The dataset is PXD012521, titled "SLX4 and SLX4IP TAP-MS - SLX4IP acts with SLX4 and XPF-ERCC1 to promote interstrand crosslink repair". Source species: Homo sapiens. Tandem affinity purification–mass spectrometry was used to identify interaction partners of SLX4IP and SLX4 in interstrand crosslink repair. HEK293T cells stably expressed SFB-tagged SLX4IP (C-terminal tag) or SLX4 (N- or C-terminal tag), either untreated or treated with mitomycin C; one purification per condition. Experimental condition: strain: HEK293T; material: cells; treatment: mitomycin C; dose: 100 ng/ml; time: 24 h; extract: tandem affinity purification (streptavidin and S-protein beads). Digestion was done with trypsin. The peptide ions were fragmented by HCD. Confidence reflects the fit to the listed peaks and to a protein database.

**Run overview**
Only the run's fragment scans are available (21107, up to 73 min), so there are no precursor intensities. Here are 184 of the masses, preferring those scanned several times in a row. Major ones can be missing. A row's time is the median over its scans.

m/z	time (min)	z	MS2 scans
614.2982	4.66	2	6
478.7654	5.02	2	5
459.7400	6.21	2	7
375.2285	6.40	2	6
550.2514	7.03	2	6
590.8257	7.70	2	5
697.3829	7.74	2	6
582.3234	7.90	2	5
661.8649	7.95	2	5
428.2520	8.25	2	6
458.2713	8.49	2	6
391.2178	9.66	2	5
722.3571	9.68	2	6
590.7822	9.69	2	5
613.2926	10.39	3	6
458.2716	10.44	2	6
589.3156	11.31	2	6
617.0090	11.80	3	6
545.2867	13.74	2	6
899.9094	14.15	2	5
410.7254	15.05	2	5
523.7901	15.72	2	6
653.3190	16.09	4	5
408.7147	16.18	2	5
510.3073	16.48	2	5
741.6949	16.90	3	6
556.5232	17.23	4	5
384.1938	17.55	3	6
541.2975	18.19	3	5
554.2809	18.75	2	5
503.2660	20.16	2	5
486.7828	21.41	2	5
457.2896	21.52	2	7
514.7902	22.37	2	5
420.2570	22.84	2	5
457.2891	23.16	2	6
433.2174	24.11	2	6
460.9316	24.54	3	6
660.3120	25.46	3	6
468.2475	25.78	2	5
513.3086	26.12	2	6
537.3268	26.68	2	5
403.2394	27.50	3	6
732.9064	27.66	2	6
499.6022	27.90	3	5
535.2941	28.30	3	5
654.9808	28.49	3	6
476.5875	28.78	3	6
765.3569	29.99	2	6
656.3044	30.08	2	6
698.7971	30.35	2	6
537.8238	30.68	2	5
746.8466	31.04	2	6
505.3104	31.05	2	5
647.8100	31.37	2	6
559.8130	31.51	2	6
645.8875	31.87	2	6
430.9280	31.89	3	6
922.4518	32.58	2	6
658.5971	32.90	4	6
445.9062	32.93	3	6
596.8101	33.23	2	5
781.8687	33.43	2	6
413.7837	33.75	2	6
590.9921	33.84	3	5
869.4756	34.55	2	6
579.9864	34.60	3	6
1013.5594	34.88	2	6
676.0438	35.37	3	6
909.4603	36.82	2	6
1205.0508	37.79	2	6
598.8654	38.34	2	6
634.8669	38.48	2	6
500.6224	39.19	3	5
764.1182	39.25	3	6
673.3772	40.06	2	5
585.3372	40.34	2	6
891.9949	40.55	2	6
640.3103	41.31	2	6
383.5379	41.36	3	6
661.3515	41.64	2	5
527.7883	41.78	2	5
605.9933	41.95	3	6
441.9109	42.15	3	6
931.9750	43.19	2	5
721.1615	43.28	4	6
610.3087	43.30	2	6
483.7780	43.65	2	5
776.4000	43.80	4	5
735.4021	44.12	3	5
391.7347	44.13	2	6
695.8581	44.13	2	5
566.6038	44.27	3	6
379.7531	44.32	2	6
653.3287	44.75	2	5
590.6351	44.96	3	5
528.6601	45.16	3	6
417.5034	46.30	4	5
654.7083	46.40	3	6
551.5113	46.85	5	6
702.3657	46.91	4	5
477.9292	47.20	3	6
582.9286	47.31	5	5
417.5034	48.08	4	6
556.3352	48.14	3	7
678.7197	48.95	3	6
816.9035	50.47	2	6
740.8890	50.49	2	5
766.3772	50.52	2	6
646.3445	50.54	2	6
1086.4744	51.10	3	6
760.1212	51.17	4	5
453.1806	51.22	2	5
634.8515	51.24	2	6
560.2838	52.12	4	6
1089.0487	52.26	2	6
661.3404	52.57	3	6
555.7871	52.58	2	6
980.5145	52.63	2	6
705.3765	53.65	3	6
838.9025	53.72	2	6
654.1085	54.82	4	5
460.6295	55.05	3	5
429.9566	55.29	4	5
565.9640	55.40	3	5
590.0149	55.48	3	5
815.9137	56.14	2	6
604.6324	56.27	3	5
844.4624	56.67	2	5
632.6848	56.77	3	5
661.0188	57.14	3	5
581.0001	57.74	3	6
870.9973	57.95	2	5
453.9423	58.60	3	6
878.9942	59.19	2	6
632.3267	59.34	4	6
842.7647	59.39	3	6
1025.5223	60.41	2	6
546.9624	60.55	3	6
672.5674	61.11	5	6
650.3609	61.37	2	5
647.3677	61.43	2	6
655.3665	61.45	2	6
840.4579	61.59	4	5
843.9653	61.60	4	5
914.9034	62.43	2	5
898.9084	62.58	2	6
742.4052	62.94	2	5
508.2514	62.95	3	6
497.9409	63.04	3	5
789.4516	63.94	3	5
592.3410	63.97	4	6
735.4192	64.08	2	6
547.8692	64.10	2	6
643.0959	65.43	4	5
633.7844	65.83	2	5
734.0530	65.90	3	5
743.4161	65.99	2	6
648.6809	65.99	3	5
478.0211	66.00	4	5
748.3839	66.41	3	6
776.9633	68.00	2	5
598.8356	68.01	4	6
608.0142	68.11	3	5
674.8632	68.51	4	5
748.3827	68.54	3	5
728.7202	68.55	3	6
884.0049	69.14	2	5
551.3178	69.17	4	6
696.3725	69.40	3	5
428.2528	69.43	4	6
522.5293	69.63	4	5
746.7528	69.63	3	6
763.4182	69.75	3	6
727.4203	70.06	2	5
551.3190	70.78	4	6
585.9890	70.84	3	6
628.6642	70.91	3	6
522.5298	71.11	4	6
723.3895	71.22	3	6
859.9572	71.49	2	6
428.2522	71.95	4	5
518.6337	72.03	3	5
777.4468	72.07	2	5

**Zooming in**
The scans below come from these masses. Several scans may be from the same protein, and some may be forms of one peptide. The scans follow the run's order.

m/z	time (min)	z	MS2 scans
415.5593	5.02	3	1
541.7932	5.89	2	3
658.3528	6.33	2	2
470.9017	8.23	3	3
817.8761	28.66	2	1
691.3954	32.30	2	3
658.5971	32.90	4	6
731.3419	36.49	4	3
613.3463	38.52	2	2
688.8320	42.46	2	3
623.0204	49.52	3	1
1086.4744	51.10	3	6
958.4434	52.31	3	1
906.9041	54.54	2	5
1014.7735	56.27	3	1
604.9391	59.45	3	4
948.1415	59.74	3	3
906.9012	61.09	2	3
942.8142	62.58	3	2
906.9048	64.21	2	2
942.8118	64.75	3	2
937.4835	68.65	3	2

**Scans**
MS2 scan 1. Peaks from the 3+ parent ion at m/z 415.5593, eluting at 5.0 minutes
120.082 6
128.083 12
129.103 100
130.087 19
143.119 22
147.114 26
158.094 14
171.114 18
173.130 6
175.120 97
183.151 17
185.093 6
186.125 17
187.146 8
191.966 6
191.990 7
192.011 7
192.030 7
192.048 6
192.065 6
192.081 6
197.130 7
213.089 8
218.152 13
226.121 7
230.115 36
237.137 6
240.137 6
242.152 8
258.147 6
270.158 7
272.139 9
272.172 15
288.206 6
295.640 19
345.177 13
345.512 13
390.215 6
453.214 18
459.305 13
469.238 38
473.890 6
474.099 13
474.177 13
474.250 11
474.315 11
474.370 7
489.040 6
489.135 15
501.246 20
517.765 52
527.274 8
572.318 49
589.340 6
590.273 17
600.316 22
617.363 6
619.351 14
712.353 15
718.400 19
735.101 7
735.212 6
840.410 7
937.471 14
Peak assignments: 175.120 y1 +R; 390.215 y4 +SGA; 527.274 y5 +H; 712.353 y7 +GQ; 840.410 y8 +Q; 937.471 y9 +P; 469.238 y9 2+; 517.765 y10 2+ +P; 345.512 y10 3+; 718.400 b7; 158.094 y1-NH3; 572.318 b6-H2O; 183.151 a2
Proposed peptide: LPPPQGQHSGAR (very strong, 99%)
Source protein: Structure-specific endonuclease subunit SLX4 (SLX4, Q8IY92)

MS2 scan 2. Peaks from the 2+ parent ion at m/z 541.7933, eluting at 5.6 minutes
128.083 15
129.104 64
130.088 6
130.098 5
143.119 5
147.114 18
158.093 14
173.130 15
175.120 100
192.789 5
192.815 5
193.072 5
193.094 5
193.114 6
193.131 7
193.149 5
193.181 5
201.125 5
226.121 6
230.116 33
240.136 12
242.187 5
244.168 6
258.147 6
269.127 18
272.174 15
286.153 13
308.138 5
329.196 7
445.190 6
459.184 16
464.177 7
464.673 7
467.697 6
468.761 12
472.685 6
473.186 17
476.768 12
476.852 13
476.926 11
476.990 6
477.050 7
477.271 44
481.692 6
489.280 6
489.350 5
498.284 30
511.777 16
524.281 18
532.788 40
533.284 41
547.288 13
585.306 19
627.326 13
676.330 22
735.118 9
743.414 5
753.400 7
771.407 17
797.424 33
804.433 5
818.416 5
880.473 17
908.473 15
Peak assignments: 175.120 y1 +R; 498.284 y4 +VSH; 627.326 y5 +E; 797.424 y7 +GL; 477.271 y8 2+ +R; 286.153 b2 +ER; 585.306 b5 +GLE; 771.407 b7 +VS; 908.473 b8 +H; 158.093 y1-NH3; 468.761 y8-NH3 2+; 269.127 b2-NH3; 753.400 b7-H2O; 743.414 a7; 880.473 a8; 532.788 p-H2O 2+; 533.284 p-NH3 2+
Proposed peptide: ERGLEVSHR (very strong, 99%)
Source protein: Structure-specific endonuclease subunit SLX4 (SLX4, Q8IY92)

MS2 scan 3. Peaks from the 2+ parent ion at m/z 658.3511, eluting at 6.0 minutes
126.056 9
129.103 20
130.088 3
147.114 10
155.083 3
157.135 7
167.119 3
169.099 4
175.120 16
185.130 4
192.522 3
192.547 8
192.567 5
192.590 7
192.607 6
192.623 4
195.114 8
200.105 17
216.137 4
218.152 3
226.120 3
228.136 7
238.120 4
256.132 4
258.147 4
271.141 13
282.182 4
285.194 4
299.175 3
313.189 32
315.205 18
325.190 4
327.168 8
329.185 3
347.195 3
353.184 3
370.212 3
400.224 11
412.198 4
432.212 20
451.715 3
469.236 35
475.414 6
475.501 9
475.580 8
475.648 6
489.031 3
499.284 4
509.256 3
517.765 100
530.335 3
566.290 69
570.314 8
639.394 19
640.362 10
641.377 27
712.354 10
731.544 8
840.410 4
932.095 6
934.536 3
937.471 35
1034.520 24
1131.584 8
Against scan 1, the neutral mass is about 71.03 Da heavier. The peaks in common include scan 1's y1, y7, y8, y9, y9 2+ and y10 2+.
Peak assignments: 175.120 y1 +R; 712.354 y7; 840.410 y8 +Q; 937.471 y9 +P; 469.236 y9 2+; 1034.520 y10 +P; 517.765 y10 2+; 1131.584 y11 +P; 566.290 y11 2+; 185.130 b2 +AL; 282.182 b3 +P; 509.256 y5-H2O; 412.198 y8-NH3 2+; 167.119 b2-H2O; 157.135 a2; 195.114 int PP; 226.120 int PQ
Proposed peptide: ALPPPQGQHSGAR (very strong, 99%)
Source protein: Structure-specific endonuclease subunit SLX4 (SLX4, Q8IY92)

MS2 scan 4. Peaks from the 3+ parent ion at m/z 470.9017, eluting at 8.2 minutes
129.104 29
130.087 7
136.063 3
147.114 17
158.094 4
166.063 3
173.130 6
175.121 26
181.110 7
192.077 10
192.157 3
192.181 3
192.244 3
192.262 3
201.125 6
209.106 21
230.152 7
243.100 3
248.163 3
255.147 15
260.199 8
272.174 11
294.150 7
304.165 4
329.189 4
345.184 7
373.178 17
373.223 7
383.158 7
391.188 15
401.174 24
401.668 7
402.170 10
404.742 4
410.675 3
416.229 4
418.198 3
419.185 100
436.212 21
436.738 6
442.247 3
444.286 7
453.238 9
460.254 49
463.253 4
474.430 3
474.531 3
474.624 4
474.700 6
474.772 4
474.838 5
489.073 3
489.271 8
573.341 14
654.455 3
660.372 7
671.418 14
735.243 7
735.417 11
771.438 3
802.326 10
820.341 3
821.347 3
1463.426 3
Peak assignments: 175.121 y1 +R; 272.174 y2 +P; 373.223 y3 +T; 460.254 y4 +S; 573.341 y5 +L; 660.372 y6 +S; 419.185 b4; 158.094 y1-NH3; 255.147 y2-NH3; 442.247 y4-H2O; 401.174 b4-H2O; 820.341 b9-H2O; 410.675 b9-H2O 2+; 391.188 a4; 173.130 int SL-CO; 201.125 int SL; 821.347 b9-H2O iso1
Proposed peptide: GSHHTSGSSLSTPR (very strong, 99%)
Source protein: Structure-specific endonuclease subunit SLX4 (SLX4, Q8IY92)

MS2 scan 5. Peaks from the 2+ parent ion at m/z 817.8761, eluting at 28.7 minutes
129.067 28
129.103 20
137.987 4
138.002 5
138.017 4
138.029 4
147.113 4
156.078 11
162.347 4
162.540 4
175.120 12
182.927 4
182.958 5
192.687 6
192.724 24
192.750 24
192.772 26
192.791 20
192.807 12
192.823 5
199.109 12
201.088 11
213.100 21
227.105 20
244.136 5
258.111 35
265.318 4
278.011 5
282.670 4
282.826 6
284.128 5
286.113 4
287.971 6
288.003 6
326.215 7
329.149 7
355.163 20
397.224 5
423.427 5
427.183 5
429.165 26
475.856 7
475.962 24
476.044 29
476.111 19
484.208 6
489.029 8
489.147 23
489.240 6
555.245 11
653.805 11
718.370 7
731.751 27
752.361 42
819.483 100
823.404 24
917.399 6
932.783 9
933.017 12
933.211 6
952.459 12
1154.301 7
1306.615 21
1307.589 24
Peak assignments: 156.078 y1 +H; 213.100 y2 +G; 397.224 y4 +AL; 752.361 y7 +PEE; 823.404 y8 +A; 952.459 y9 +E; 1306.615 y12 +PEQ; 653.805 y12 2+; 129.067 b2 +GA; 258.111 b3 +E; 329.149 b4 +A; 555.245 b6 +PE; 355.163 int PEQ; 427.183 int EAPE; 484.208 int PEQE
Proposed peptide: GAEAPEQEAPEEALGH (very strong, 99%)
Source protein: Structure-specific endonuclease subunit SLX4 (SLX4, Q8IY92)

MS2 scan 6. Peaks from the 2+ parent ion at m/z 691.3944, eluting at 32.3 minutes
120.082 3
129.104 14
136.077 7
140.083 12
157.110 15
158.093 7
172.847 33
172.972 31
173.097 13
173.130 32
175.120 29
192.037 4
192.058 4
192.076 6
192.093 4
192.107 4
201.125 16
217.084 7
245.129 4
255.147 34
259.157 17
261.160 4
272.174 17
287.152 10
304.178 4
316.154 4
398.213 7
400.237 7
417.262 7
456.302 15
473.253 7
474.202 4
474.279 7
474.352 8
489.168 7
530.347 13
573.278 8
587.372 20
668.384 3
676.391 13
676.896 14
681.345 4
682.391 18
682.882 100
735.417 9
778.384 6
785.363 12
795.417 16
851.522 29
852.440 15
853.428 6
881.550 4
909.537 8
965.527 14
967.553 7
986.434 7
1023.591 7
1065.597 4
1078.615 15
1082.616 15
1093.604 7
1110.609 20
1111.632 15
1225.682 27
Peak assignments: 175.120 y1 +R; 272.174 y2 +P; 473.253 y5 +GGS; 795.417 y8 +PPQ; 398.213 y8 2+; 852.440 y9 +G; 965.527 y10 +L; 1078.615 y11 +L; 1225.682 y12 +F; 304.178 b2 +RF; 417.262 b3 +L; 530.347 b4 +L; 587.372 b5 +G; 909.537 b8 +PPQ; 1023.591 b10 +GG; 1110.609 b11 +S; 157.110 y1-H2O; 158.093 y1-NH3; 255.147 y2-NH3; 681.345 y7-NH3; 778.384 y8-NH3; 287.152 b2-NH3; 400.237 b3-NH3; 1093.604 b11-NH3; 1082.616 a11; 682.391 p-H2O 2+; 682.882 p-NH3 2+; 261.160 int FL; 120.082 imm. F
Proposed peptide: RFLLGPPQGGSPR (very strong, 99%)
Source protein: Structure-specific endonuclease subunit SLX4 (SLX4, Q8IY92)

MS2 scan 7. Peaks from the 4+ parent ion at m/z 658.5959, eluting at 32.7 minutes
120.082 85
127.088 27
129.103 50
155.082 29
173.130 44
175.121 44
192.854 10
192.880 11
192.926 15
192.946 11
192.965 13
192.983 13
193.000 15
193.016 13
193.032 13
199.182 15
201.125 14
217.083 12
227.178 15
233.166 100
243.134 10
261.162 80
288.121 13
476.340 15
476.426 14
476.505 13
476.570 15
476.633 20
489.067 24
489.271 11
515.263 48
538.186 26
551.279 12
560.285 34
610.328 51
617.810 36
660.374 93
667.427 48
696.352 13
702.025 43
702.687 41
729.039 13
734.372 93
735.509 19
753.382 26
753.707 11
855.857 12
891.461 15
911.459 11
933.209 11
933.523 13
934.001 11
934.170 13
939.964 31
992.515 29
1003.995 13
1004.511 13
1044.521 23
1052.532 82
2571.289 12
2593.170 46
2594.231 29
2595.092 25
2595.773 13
Peak assignments: 175.121 y1 +R; 660.374 y6; 891.461 y9 +SGS; 992.515 y10 +T; 911.459 y18 2+; 939.964 y19 2+ +G; 1003.995 y20 2+ +Q; 1052.532 y21 2+ +P; 702.025 y21 3+; 734.372 y22 3+ +P; 753.382 y23 3+ +G; 261.162 b2 +FL; 753.707 b23 3+; 233.166 a2; 127.088 int GP-CO; 155.082 int GP; 173.130 int SL-CO; 199.182 int LL-CO; 201.125 int SL; 227.178 int LL; 120.082 imm. F
Proposed peptide: FLLGPPQGGSPR[Methyl]GSHHTSGSSLSTPR (very weak, 35%)
Source protein: Structure-specific endonuclease subunit SLX4 (SLX4, Q8IY92), if the peptide is right

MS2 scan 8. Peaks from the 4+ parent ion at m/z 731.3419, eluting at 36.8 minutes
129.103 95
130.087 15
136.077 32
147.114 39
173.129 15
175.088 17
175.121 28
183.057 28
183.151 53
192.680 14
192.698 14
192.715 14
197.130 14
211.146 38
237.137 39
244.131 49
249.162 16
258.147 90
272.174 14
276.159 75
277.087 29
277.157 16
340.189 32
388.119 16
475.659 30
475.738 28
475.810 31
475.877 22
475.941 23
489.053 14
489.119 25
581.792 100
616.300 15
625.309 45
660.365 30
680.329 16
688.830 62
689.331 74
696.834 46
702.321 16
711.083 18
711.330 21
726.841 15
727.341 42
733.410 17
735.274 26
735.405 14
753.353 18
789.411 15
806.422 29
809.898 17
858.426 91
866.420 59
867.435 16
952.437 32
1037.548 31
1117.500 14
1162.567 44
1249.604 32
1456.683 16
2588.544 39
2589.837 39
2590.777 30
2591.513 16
Peak assignments: 147.114 y1 +K; 276.159 y2 +E; 696.834 y12 2+; 866.420 y15 2+ +PLE; 129.103 y1-H2O; 130.087 y1-NH3; 258.147 y2-H2O; 726.841 p-H2O 4+
Proposed peptide: QWDKVEEM[Oxidation]EPLEPGRDEAATTW[Dioxidation]EK (very weak, 25%); QW[Oxidation]DKVEEMEPLEPGRDEAATTW[Dioxidation]EK (very weak, 10%)
Source protein: Structure-specific endonuclease subunit SLX4 (SLX4, Q8IY92), if the peptide is right

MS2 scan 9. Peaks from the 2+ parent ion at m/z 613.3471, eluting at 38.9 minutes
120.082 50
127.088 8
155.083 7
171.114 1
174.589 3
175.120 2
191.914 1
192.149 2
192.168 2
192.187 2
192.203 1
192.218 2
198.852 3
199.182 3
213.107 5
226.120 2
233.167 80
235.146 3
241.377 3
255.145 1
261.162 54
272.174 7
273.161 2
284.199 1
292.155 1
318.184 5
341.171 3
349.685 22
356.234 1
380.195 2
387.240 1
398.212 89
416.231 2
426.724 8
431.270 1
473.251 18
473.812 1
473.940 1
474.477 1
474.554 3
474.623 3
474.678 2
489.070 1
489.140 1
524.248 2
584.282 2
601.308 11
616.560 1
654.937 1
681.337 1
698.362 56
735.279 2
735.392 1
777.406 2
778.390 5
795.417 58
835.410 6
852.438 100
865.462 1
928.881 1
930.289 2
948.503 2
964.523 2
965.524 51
Relative to scan 6, this peptide measures about 156.09 Da lighter. Shared peaks include scan 6's y1, y2, y5, y8, y8 2+, y9 and y10. Moved by the same mass: scan 6's b3 to 261.162 (b2 here), b5 to 431.270 (b4 here).
Peak assignments: 175.120 y1 +R; 272.174 y2 +P; 416.231 y4 +GS; 473.251 y5 +G; 601.308 y6 +Q; 698.362 y7 +P; 349.685 y7 2+; 795.417 y8 +P; 398.212 y8 2+; 852.438 y9 +G; 426.724 y9 2+; 965.524 y10 +L; 261.162 b2 +FL; 431.270 b4 +LG; 255.145 y2-NH3; 584.282 y6-NH3; 292.155 y6-H2O 2+; 681.337 y7-NH3; 341.171 y7-NH3 2+; 777.406 y8-H2O; 778.390 y8-NH3; 835.410 y9-NH3; 948.503 y10-NH3; 356.234 b3-H2O; 233.167 a2; 127.088 int GP-CO; 155.083 int GP; 171.114 int LG; 226.120 int PQ; 284.199 int LLG; 380.195 int GPPQ; 524.248 int PPQGGS; 120.082 imm. F
Proposed peptide: FLLGPPQGGSPR (very strong, 99%)
Source protein: Structure-specific endonuclease subunit SLX4 (SLX4, Q8IY92)

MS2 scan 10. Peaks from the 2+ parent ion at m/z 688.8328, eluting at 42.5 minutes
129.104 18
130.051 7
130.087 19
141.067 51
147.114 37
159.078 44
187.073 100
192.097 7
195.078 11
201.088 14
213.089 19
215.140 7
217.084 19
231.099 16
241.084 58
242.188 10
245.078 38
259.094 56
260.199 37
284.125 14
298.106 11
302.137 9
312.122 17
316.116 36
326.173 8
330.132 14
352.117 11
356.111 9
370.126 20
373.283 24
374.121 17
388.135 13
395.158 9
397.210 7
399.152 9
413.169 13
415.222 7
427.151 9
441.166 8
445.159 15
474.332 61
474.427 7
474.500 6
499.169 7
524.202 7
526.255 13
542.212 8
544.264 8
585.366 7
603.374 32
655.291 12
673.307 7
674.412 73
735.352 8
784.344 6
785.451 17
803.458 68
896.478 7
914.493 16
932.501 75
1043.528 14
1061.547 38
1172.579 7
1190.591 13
Peak assignments: 147.114 y1 +K; 260.199 y2 +L; 373.283 y3 +L; 474.332 y4 +T; 603.374 y5 +E; 674.412 y6 +A; 803.458 y7 +E; 932.501 y8 +E; 1061.547 y9 +E; 1190.591 y10 +E; 187.073 b2 +AD; 316.116 b3 +E; 445.159 b4 +E; 129.104 y1-H2O; 130.087 y1-NH3; 242.188 y2-H2O; 585.366 y5-H2O; 785.451 y7-H2O; 914.493 y8-H2O; 1043.528 y9-H2O; 1172.579 y10-H2O; 298.106 b3-H2O; 427.151 b4-H2O; 159.078 a2; 201.088 int EA; 213.089 int ET-H2O; 215.140 int TL; 217.084 int DE-CO; 231.099 int ET; 241.084 int EE-H2O; 245.078 int DE; 259.094 int EE; 284.125 int AET-H2O; 302.137 int AET; 312.122 int EEA-H2O; 330.132 int EEA; 356.111 int DEE-H2O; 370.126 int EEE-H2O; 374.121 int DEE; 388.135 int EEE; 415.222 int AETL
Proposed peptide: ADEEEEAETLLK (very strong, 99%)
Source protein: Structure-specific endonuclease subunit SLX4 (SLX4, Q8IY92)

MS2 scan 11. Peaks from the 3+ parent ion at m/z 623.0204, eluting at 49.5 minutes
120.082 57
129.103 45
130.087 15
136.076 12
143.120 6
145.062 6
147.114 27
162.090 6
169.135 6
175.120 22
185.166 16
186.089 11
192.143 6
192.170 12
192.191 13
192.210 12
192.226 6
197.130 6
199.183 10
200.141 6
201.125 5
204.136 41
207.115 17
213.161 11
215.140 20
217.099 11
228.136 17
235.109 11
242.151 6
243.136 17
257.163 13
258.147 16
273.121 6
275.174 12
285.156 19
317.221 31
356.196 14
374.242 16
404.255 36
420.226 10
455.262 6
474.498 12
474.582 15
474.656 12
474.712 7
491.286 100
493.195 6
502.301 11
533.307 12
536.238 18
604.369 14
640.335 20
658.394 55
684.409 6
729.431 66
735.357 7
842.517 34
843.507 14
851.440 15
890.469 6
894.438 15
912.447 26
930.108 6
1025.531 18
Peak assignments: 147.114 y1 +K; 275.174 y2 +Q; 374.242 y3 +V; 502.301 y4 +Q; 658.394 y6 +GV; 729.431 y7 +A; 842.517 y8 +L; 243.136 b2 +LE; 640.335 b7; 912.447 b10 +SGQ; 1025.531 b11 +L; 129.103 y1-H2O; 130.087 y1-NH3; 257.163 y2-H2O; 258.147 y2-NH3; 894.438 b10-H2O; 215.140 a2; 228.136 int AGV; 242.151 int LAG; 273.121 int SGQ; 285.156 int GVQ; 356.196 int QVQ; 455.262 int VQVQ
Proposed peptide: LEGGSPVSGQLLAGVQVQK (very strong, 99%)
Source protein: Structure-specific endonuclease subunit SLX4 (SLX4, Q8IY92)

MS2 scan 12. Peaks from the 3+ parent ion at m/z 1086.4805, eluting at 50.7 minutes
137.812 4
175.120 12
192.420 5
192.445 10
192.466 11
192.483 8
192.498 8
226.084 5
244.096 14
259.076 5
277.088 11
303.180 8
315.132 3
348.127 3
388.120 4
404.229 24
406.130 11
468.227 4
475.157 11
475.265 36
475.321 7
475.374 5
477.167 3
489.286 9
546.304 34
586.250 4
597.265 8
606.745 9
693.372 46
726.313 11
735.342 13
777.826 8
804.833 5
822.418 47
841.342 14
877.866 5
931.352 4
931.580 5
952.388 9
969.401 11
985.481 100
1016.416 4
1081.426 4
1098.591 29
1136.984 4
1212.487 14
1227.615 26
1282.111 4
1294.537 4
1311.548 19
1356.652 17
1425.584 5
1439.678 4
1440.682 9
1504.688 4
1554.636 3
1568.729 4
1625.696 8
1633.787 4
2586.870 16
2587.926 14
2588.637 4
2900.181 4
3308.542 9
Peak assignments: 175.120 y1 +R; 303.180 y2 +Q; 404.229 y3 +T; 475.265 y4 +A; 546.304 y5 +A; 693.372 y6 +F; 822.418 y7 +E; 985.481 y8 +Y; 1227.615 y10 +EI; 1356.652 y11 +E; 468.227 b4; 597.265 b5 +E; 726.313 b6 +E; 841.342 b7 +D; 969.401 b8 +Q; 1212.487 b10 +EN; 606.745 b10 2+; 1311.548 b11 +V; 1425.584 b12 +N; 1554.636 b13 +E; 777.826 b13 2+; 1625.696 b14 +A; 877.866 b15 2+ +E; 1136.984 b19 2+; 1568.729 y13-CH4SO; 1081.426 b9-NH3; 1294.537 b11-NH3; 804.833 b14-NH3 2+; 244.096 int DQ; 259.076 int EM[Oxidation]-H2O; 277.088 int EM[Oxidation]; 315.132 int NEA; 348.127 int AEM[Oxidation]; 388.120 int EM[Oxidation]E-H2O; 406.130 int EM[Oxidation]E; 477.167 int EAEM[Oxidation]
Proposed peptide: SKDHEEDQENVNEAEM[Oxidation]EEIYEFAATQR (very strong, 99%)
Source protein: Structure-specific endonuclease subunit SLX4 (SLX4, Q8IY92)

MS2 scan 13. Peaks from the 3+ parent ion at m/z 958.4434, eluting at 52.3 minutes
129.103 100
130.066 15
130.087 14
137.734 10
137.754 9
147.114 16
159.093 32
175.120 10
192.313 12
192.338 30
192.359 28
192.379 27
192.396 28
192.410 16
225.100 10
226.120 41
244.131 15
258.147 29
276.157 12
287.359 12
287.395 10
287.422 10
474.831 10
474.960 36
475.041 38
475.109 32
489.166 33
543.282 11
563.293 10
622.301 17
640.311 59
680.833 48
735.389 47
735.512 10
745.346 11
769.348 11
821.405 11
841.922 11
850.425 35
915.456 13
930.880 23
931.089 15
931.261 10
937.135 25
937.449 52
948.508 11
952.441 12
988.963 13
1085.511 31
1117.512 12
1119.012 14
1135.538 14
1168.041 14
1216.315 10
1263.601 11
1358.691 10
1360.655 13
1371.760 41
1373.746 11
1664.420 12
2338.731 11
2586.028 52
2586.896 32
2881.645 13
Peak assignments: 147.114 y1 +K; 276.157 y2 +E; 563.293 y4 +TW; 1263.601 y11; 1360.655 y12 +P; 680.833 y12 2+; 745.346 y13 2+ +E; 850.425 y15 2+ +PL; 1117.512 y19 2+; 640.311 b5; 769.348 b6 +E; 129.103 y1-H2O; 130.087 y1-NH3; 258.147 y2-H2O; 130.066 y2-NH3 2+; 841.922 y15-NH3 2+; 1085.511 y19-CH4SO 2+; 622.301 b5-H2O; 952.441 p-H2O 3+; 226.120 int AAT-H2O; 244.131 int AAT; 159.093 imm. W
Proposed peptide: [Gln->pyro-Glu]-QWDKVEEM[Oxidation]EPLEPGRDEAATTWEK (strong, 90%)
Source protein: Structure-specific endonuclease subunit SLX4 (SLX4, Q8IY92)

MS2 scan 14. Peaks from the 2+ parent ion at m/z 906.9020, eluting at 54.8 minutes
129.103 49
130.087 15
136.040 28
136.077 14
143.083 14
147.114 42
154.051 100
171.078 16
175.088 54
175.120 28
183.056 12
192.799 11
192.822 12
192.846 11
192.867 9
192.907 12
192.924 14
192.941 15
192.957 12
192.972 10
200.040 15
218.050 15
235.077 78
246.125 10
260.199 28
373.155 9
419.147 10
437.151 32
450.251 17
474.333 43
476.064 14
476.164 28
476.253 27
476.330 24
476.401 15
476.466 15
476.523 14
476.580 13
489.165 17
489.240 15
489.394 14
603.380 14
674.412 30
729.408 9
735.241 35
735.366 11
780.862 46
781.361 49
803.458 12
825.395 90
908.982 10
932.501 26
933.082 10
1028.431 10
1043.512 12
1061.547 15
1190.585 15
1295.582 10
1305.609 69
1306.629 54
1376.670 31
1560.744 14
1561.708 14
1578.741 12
Relative to scan 10, the neutral mass is about 436.14 Da heavier. The peaks in common include that scan's y2, y4, y5, y6, y7, y8, y9 and y10.
Peak assignments: 147.114 y1 +K; 260.199 y2 +L; 474.333 y4 +TL; 603.380 y5 +E; 674.412 y6 +A; 803.458 y7 +E; 932.501 y8 +E; 1061.547 y9 +E; 1190.585 y10 +E; 1305.609 y11 +D; 1376.670 y12 +A; 1578.741 y13 +W[Oxidation]; 235.077 b2 +SM[Oxidation]; 437.151 b3 +W[Oxidation]; 129.103 y1-H2O; 130.087 y1-NH3; 1561.708 y13-NH3; 780.862 y13-H2O 2+; 781.361 y13-NH3 2+; 171.078 b2-CH4SO; 373.155 b3-CH4SO; 419.147 b3-H2O
Proposed peptide: SM[Oxidation]W[Oxidation]ADEEEEAETLLK (strong, 90%)
Source protein: Structure-specific endonuclease subunit SLX4 (SLX4, Q8IY92)

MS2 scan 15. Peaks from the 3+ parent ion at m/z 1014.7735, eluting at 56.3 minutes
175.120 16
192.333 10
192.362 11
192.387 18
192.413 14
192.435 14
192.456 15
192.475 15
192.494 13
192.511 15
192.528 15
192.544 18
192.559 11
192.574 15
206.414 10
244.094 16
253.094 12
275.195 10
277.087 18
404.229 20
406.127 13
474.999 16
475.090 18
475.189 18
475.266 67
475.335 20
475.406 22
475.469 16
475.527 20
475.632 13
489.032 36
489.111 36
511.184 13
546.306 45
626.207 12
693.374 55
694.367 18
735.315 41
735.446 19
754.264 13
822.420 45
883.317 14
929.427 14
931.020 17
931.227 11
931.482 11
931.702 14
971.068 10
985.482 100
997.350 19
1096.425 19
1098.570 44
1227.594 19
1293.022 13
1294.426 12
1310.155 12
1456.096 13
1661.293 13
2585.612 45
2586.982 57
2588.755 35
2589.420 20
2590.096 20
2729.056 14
Against scan 12, this peptide measures about 215.12 Da lighter. Shared peaks include that scan's y1, y3, y4, y5, y6, y7, y8 and y10. Shifted by that mass: scan 12's b6 to 511.184 (b4 here), b7 to 626.207 (b5 here), b8 to 754.264 (b6 here), b10 to 997.350 (b8 here), b11 to 1096.425 (b9 here).
Peak assignments: 175.120 y1 +R; 404.229 y3 +TQ; 475.266 y4 +A; 546.306 y5 +A; 693.374 y6 +F; 822.420 y7 +E; 985.482 y8 +Y; 1098.570 y9 +I; 1227.594 y10 +E; 253.094 b2 +DH; 511.184 b4 +EE; 626.207 b5 +D; 754.264 b6 +Q; 883.317 b7 +E; 997.350 b8 +N; 1096.425 b9 +V
Proposed peptide: DHEEDQENVNEAEM[Oxidation]EEIYEFAATQR (strong, 90%)
Source protein: Structure-specific endonuclease subunit SLX4 (SLX4, Q8IY92)

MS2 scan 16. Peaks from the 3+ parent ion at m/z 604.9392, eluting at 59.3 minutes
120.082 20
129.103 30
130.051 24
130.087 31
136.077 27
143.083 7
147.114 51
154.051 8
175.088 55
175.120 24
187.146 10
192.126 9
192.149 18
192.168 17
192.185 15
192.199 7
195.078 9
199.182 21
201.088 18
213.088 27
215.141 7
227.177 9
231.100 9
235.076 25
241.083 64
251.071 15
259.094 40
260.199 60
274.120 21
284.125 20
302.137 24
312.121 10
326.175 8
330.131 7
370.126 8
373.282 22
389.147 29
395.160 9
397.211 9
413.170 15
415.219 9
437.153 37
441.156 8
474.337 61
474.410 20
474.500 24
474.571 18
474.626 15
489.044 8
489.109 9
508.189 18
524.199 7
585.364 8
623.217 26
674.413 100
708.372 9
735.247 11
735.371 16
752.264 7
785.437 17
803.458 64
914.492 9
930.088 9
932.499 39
Same neutral mass as scan 14, at another charge, but 4 min later. The peaks in common include that scan's b2, b3, y1, y2, y4, y6, y7 and y8.
Peak assignments: 147.114 y1 +K; 260.199 y2 +L; 373.282 y3 +L; 187.146 y3 2+; 474.337 y4 +T; 674.413 y6 +AE; 803.458 y7 +E; 932.499 y8 +E; 235.076 b2 +SM[Oxidation]; 437.153 b3 +W[Oxidation]; 508.189 b4 +A; 623.217 b5 +D; 752.264 b6 +E; 129.103 y1-H2O; 130.087 y1-NH3; 585.364 y5-H2O; 785.437 y7-H2O; 914.492 y8-H2O; 199.182 int LL-CO; 201.088 int EA; 213.088 int ET-H2O; 215.141 int TL; 227.177 int LL; 231.100 int ET; 241.083 int EE-H2O; 259.094 int EE; 274.120 int W[Oxidation]A; 284.125 int AET-H2O; 302.137 int AET; 312.121 int EEA-H2O; 330.131 int EEA; 389.147 int W[Oxidation]AD; 415.219 int AETL
Proposed peptide: SM[Oxidation]W[Oxidation]ADEEEEAETLLK (moderate, 75%)
Source protein: Structure-specific endonuclease subunit SLX4 (SLX4, Q8IY92), if the peptide is right

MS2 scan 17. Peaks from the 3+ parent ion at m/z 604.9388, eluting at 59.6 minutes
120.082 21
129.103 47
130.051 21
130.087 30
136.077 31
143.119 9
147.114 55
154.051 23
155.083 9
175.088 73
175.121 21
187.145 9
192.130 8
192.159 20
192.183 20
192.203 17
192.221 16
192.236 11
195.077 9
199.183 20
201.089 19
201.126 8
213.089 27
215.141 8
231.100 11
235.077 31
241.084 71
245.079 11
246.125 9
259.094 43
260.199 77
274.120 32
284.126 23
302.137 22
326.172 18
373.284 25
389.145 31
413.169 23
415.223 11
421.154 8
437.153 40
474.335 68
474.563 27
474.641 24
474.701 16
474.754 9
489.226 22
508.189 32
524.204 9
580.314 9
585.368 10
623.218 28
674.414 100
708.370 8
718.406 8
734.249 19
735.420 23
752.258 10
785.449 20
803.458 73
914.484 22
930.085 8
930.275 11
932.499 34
Same neutral mass as scan 14, in a different charge state, but 5 min later. Shared peaks include scan 14's b2, b3, y1, y2, y4, y6, y7 and y8.
Peak assignments: 147.114 y1 +K; 260.199 y2 +L; 373.284 y3 +L; 187.145 y3 2+; 474.335 y4 +T; 674.414 y6 +AE; 803.458 y7 +E; 932.499 y8 +E; 235.077 b2 +SM[Oxidation]; 437.153 b3 +W[Oxidation]; 508.189 b4 +A; 623.218 b5 +D; 752.258 b6 +E; 129.103 y1-H2O; 130.087 y1-NH3; 585.368 y5-H2O; 785.449 y7-H2O; 914.484 y8-H2O; 734.249 b6-H2O; 201.089 int EA; 213.089 int ET-H2O; 215.141 int TL; 231.100 int ET; 241.084 int EE-H2O; 245.079 int DE; 246.125 int W[Oxidation]A-CO; 259.094 int EE; 274.120 int W[Oxidation]A; 284.126 int AET-H2O; 302.137 int AET; 415.223 int AETL; 421.154 int M[Oxidation]W[Oxidation]A
Proposed peptide: SM[Oxidation]W[Oxidation]ADEEEEAETLLK (moderate, 75%)
Source protein: Structure-specific endonuclease subunit SLX4 (SLX4, Q8IY92), if the peptide is right

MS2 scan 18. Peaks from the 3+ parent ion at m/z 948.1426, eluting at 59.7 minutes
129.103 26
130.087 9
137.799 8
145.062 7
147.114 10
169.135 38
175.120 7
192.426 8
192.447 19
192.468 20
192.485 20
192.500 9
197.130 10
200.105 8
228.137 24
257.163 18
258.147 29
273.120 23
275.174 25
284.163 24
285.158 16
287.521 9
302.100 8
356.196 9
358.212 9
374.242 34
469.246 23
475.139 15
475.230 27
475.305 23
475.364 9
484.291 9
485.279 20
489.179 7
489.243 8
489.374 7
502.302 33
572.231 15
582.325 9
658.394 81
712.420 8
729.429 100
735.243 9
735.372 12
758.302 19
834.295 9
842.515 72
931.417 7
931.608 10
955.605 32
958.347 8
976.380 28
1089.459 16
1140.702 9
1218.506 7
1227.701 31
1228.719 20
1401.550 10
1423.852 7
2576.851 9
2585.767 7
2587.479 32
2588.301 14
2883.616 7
Relative to scan 11, the neutral mass is about 975.37 Da heavier. The peaks in common include scan 11's y1, y2, y3, y4, y6, y7 and y8. Shifted by that mass: that scan's b2 to 1218.506 (b12 here).
Peak assignments: 147.114 y1 +K; 275.174 y2 +Q; 374.242 y3 +V; 502.302 y4 +Q; 658.394 y6 +GV; 729.429 y7 +A; 842.515 y8 +L; 955.605 y9 +L; 1140.702 y11 +GQ; 1227.701 y12 +S; 1423.852 y14 +PV; 712.420 y14 2+; 200.105 b3 +AAG; 572.231 b7; 758.302 b9 +AD; 976.380 b10 +W[Dioxidation]; 1089.459 b11 +L; 1218.506 b12 +E; 129.103 y1-H2O; 130.087 y1-NH3; 257.163 y2-H2O; 258.147 y2-NH3; 484.291 y4-H2O; 485.279 y4-NH3; 958.347 b10-H2O; 1401.550 b15-H2O; 145.062 int GS; 169.135 int PV-CO; 197.130 int PV; 228.137 int VQ; 273.120 int SGQ; 284.163 int SPV; 285.158 int GVQ; 302.100 int GED; 356.196 int QVQ; 469.246 int PVSGQ; 582.325 int PVSGQL
Proposed peptide: AAGAGEDADW[Dioxidation]LEGGSPVSGQLLAGVQVQK (strong, 90%)
Source protein: Structure-specific endonuclease subunit SLX4 (SLX4, Q8IY92)

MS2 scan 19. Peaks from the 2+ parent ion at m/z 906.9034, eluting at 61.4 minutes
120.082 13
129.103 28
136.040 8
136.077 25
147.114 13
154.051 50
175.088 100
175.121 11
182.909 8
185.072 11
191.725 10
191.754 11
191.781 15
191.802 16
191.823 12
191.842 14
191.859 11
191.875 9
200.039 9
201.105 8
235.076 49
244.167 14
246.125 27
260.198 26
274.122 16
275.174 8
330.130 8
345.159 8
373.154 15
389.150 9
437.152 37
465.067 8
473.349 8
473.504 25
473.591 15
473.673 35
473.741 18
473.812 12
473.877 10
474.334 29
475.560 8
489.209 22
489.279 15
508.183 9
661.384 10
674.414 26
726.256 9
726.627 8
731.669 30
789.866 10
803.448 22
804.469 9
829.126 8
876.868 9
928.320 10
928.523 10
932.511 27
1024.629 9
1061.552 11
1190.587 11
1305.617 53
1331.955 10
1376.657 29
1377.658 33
Same precursor as scan 14, but 7 min later. Shared peaks include scan 14's y4, y6, y7, y8, y9, y10, y11 and y12.
Peak assignments: 147.114 y1 +K; 260.198 y2 +L; 474.334 y4 +TL; 674.414 y6 +AE; 803.448 y7 +E; 932.511 y8 +E; 1061.552 y9 +E; 1190.587 y10 +E; 1305.617 y11 +D; 1376.657 y12 +A; 789.866 y13 2+ +W[Oxidation]; 235.076 b2 +SM[Oxidation]; 437.152 b3 +W[Oxidation]; 508.183 b4 +A; 129.103 y1-H2O; 373.154 b3-CH4SO; 330.130 int EEA; 389.150 int W[Oxidation]AD; 1377.658 y12 iso1
Proposed peptide: SM[Oxidation]W[Oxidation]ADEEEEAETLLK (strong, 90%)
Source protein: Structure-specific endonuclease subunit SLX4 (SLX4, Q8IY92)

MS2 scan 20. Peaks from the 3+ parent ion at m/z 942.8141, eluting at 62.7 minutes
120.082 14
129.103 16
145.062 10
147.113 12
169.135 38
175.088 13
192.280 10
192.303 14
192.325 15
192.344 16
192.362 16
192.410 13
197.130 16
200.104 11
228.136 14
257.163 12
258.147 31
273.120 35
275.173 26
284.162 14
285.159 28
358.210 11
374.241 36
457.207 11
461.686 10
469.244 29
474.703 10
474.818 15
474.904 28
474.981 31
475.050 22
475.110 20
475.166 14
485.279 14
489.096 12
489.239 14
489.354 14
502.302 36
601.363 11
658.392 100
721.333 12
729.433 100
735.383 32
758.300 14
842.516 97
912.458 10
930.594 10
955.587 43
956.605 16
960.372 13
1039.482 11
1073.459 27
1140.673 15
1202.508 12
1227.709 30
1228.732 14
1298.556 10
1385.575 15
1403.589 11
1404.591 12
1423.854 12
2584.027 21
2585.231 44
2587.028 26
Relative to scan 18, this peptide measures about 15.99 Da lighter. Shared peaks include scan 18's y3, y4, y6, y7, y8, y9, y12 and y14. Moved by the same mass: scan 18's b11 to 1073.459, b12 to 1202.508.
Peak assignments: 147.113 y1 +K; 275.173 y2 +Q; 374.241 y3 +V; 502.302 y4 +Q; 601.363 y5 +V; 658.392 y6 +G; 729.433 y7 +A; 842.516 y8 +L; 955.587 y9 +L; 1140.673 y11 +GQ; 1227.709 y12 +S; 1423.854 y14 +PV; 200.104 b3 +AAG; 457.207 b6 +AGE; 758.300 b9 +DAD; 960.372 b10 +W[Oxidation]; 1073.459 b11 +L; 1202.508 b12 +E; 1403.589 b15 +GGS; 129.103 y1-H2O; 257.163 y2-H2O; 258.147 y2-NH3; 485.279 y4-NH3; 1385.575 b15-H2O; 145.062 int GS; 169.135 int PV-CO; 197.130 int PV; 228.136 int VQ; 273.120 int SGQ; 284.162 int SPV; 285.159 int GVQ; 469.244 int PVSGQ; 1404.591 b15 iso1
Proposed peptide: AAGAGEDADW[Oxidation]LEGGSPVSGQLLAGVQVQK (strong, 90%)
Source protein: Structure-specific endonuclease subunit SLX4 (SLX4, Q8IY92)

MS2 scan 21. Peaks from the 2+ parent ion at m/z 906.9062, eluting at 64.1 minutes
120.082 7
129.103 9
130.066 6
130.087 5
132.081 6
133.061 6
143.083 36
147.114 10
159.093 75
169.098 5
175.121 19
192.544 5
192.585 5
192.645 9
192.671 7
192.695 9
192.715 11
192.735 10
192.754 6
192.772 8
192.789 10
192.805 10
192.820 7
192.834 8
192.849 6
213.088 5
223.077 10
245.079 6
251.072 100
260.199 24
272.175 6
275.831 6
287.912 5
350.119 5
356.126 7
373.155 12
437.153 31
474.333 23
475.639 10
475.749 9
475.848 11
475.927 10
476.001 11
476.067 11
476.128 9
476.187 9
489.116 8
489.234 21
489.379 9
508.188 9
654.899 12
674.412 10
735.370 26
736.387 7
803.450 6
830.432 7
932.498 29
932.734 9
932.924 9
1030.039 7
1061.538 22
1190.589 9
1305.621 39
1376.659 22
Same precursor as scan 19, but 3 min later. A modification may sit on another residue here, which would move the fragments between the two sites. The peaks in common include scan 19's y4, y6, y7, y8, y9, y10, y11 and y12.
Peak assignments: 147.114 y1 +K; 260.199 y2 +L; 474.333 y4 +TL; 674.412 y6 +AE; 803.450 y7 +E; 932.498 y8 +E; 1061.538 y9 +E; 1190.589 y10 +E; 1305.621 y11 +D; 1376.659 y12 +A; 251.072 b2 +SM[Dioxidation]; 437.153 b3 +W; 508.188 b4 +A; 129.103 y1-H2O; 130.087 y1-NH3; 223.077 a2; 245.079 int DE; 350.119 int M[Dioxidation]W; 373.155 int WAD; 159.093 imm. W
Proposed peptide: SM[Dioxidation]WADEEEEAETLLK (strong, 85%)
Source protein: Structure-specific endonuclease subunit SLX4 (SLX4, Q8IY92)

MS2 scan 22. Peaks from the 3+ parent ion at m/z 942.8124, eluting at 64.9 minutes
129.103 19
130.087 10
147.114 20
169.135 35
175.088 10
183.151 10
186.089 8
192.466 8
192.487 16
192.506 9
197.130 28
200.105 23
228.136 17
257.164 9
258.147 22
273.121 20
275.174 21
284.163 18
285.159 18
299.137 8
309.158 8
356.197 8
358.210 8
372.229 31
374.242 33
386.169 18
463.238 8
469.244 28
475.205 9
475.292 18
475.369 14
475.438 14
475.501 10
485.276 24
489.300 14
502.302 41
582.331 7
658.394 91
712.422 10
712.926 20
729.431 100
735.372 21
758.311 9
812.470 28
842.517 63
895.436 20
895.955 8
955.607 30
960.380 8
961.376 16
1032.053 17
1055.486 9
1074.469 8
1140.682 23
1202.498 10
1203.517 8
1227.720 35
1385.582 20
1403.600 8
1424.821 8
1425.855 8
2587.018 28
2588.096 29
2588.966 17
Same precursor as scan 20, but 2 min later. The peaks in common include scan 20's y3, y4, y6, y7, y8, y9, y11 and y12.
Peak assignments: 147.114 y1 +K; 275.174 y2 +Q; 374.242 y3 +V; 502.302 y4 +Q; 658.394 y6 +GV; 729.431 y7 +A; 842.517 y8 +L; 955.607 y9 +L; 1140.682 y11 +GQ; 1227.720 y12 +S; 712.422 y14 2+ +PV; 200.105 b3 +AAG; 960.380 b10; 1202.498 b12 +LE; 129.103 y1-H2O; 130.087 y1-NH3; 257.164 y2-H2O; 258.147 y2-NH3; 485.276 y4-NH3; 1385.582 b15-H2O; 169.135 int PV-CO; 186.089 int GQ; 197.130 int PV; 228.136 int VQ; 273.121 int SGQ; 284.163 int SPV; 285.159 int GVQ; 299.137 int GGSP; 356.197 int QVQ; 469.244 int PVSGQ; 582.331 int PVSGQL
Proposed peptide: AAGAGEDADW[Oxidation]LEGGSPVSGQLLAGVQVQK (moderate, 75%)
Source protein: Structure-specific endonuclease subunit SLX4 (SLX4, Q8IY92), if the peptide is right

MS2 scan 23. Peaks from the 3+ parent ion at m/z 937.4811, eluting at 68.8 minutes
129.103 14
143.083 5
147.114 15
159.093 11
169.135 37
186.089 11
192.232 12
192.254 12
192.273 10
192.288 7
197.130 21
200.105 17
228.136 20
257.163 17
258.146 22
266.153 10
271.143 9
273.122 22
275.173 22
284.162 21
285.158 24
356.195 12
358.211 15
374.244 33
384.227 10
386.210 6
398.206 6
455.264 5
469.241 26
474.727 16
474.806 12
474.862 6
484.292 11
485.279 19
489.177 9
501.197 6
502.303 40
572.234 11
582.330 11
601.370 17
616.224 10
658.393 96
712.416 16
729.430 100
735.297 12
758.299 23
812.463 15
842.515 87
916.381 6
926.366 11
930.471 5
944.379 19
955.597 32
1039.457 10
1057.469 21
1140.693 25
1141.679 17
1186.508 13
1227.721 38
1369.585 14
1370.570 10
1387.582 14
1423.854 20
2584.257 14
Compared with scan 20, the neutral mass is about 16.00 Da lighter. Recurring here: that scan's y5, y6, y7, y8, y9, y11, y12 and y14. Moved by the same mass: scan 20's b10 to 944.379, b11 to 1057.469, b12 to 1186.508, b15 to 1387.582.
Peak assignments: 147.114 y1 +K; 275.173 y2 +Q; 374.244 y3 +V; 502.303 y4 +Q; 601.370 y5 +V; 658.393 y6 +G; 729.430 y7 +A; 842.515 y8 +L; 955.597 y9 +L; 1140.693 y11 +GQ; 1227.721 y12 +S; 1423.854 y14 +PV; 712.416 y14 2+; 143.083 b2 +AA; 200.105 b3 +G; 271.143 b4 +A; 572.234 b7 +GED; 758.299 b9 +AD; 944.379 b10 +W; 1057.469 b11 +L; 1186.508 b12 +E; 1387.582 b15 +GGS; 129.103 y1-H2O; 257.163 y2-H2O; 258.146 y2-NH3; 484.292 y4-H2O; 485.279 y4-NH3; 926.366 b10-H2O; 1039.457 b11-H2O; 1369.585 b15-H2O; 916.381 a10; 169.135 int PV-CO; 186.089 int GQ; 197.130 int PV; 228.136 int VQ; 266.153 int SPV-H2O; 273.122 int SGQ; 284.162 int SPV; 285.158 int GVQ; 356.195 int QVQ; 384.227 int GVQV; 455.264 int VQVQ; 469.241 int PVSGQ; 582.330 int PVSGQL; 159.093 imm. W
Proposed peptide: AAGAGEDADWLEGGSPVSGQLLAGVQVQK (very strong, 99%)
Source protein: Structure-specific endonuclease subunit SLX4 (SLX4, Q8IY92)

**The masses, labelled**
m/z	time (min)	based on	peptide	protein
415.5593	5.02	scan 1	LPPPQGQHSGAR	SLX4
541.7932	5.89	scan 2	ERGLEVSHR	SLX4
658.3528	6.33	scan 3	ALPPPQGQHSGAR	SLX4
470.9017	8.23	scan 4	GSHHTSGSSLSTPR	SLX4
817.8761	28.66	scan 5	GAEAPEQEAPEEALGH	SLX4
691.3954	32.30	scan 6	RFLLGPPQGGSPR	SLX4
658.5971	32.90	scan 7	FLLGPPQGGSPR[Methyl]GSHHTSGSSLSTPR (only a guess)	SLX4, if the peptide is right
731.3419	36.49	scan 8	QWDKVEEM[Oxidation]EPLEPGRDEAATTW[Dioxidation]EK (only a guess)	SLX4, if the peptide is right
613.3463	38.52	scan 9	FLLGPPQGGSPR	SLX4
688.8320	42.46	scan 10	ADEEEEAETLLK	SLX4
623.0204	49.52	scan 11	LEGGSPVSGQLLAGVQVQK	SLX4
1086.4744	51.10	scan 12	SKDHEEDQENVNEAEM[Oxidation]EEIYEFAATQR	SLX4
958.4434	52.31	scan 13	[Gln->pyro-Glu]-QWDKVEEM[Oxidation]EPLEPGRDEAATTWEK	SLX4
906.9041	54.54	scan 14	SM[Oxidation]W[Oxidation]ADEEEEAETLLK	SLX4
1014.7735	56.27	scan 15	DHEEDQENVNEAEM[Oxidation]EEIYEFAATQR	SLX4
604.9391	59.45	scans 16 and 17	SM[Oxidation]W[Oxidation]ADEEEEAETLLK (uncertain)	SLX4, if the peptide is right
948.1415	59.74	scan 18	AAGAGEDADW[Dioxidation]LEGGSPVSGQLLAGVQVQK	SLX4
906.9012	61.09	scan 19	SM[Oxidation]W[Oxidation]ADEEEEAETLLK	SLX4
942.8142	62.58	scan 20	AAGAGEDADW[Oxidation]LEGGSPVSGQLLAGVQVQK	SLX4
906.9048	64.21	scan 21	SM[Dioxidation]WADEEEEAETLLK	SLX4
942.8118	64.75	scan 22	AAGAGEDADW[Oxidation]LEGGSPVSGQLLAGVQVQK (uncertain)	SLX4, if the peptide is right
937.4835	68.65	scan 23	AAGAGEDADWLEGGSPVSGQLLAGVQVQK	SLX4

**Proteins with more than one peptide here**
- Scans 1, 2, 3, 4, 5, 6, 9, 10, 11, 12, 13, 14, 15, 18, 19, 20, 21 and 23: 14 peptides of Structure-specific endonuclease subunit SLX4 (SLX4, Q8IY92). These scans cover residues 821-862, 870-922, 927-955, 1013-1021 and 1034-1060 of its 1834 residues. Scans 7, 8, 16, 17 and 22 may belong here too.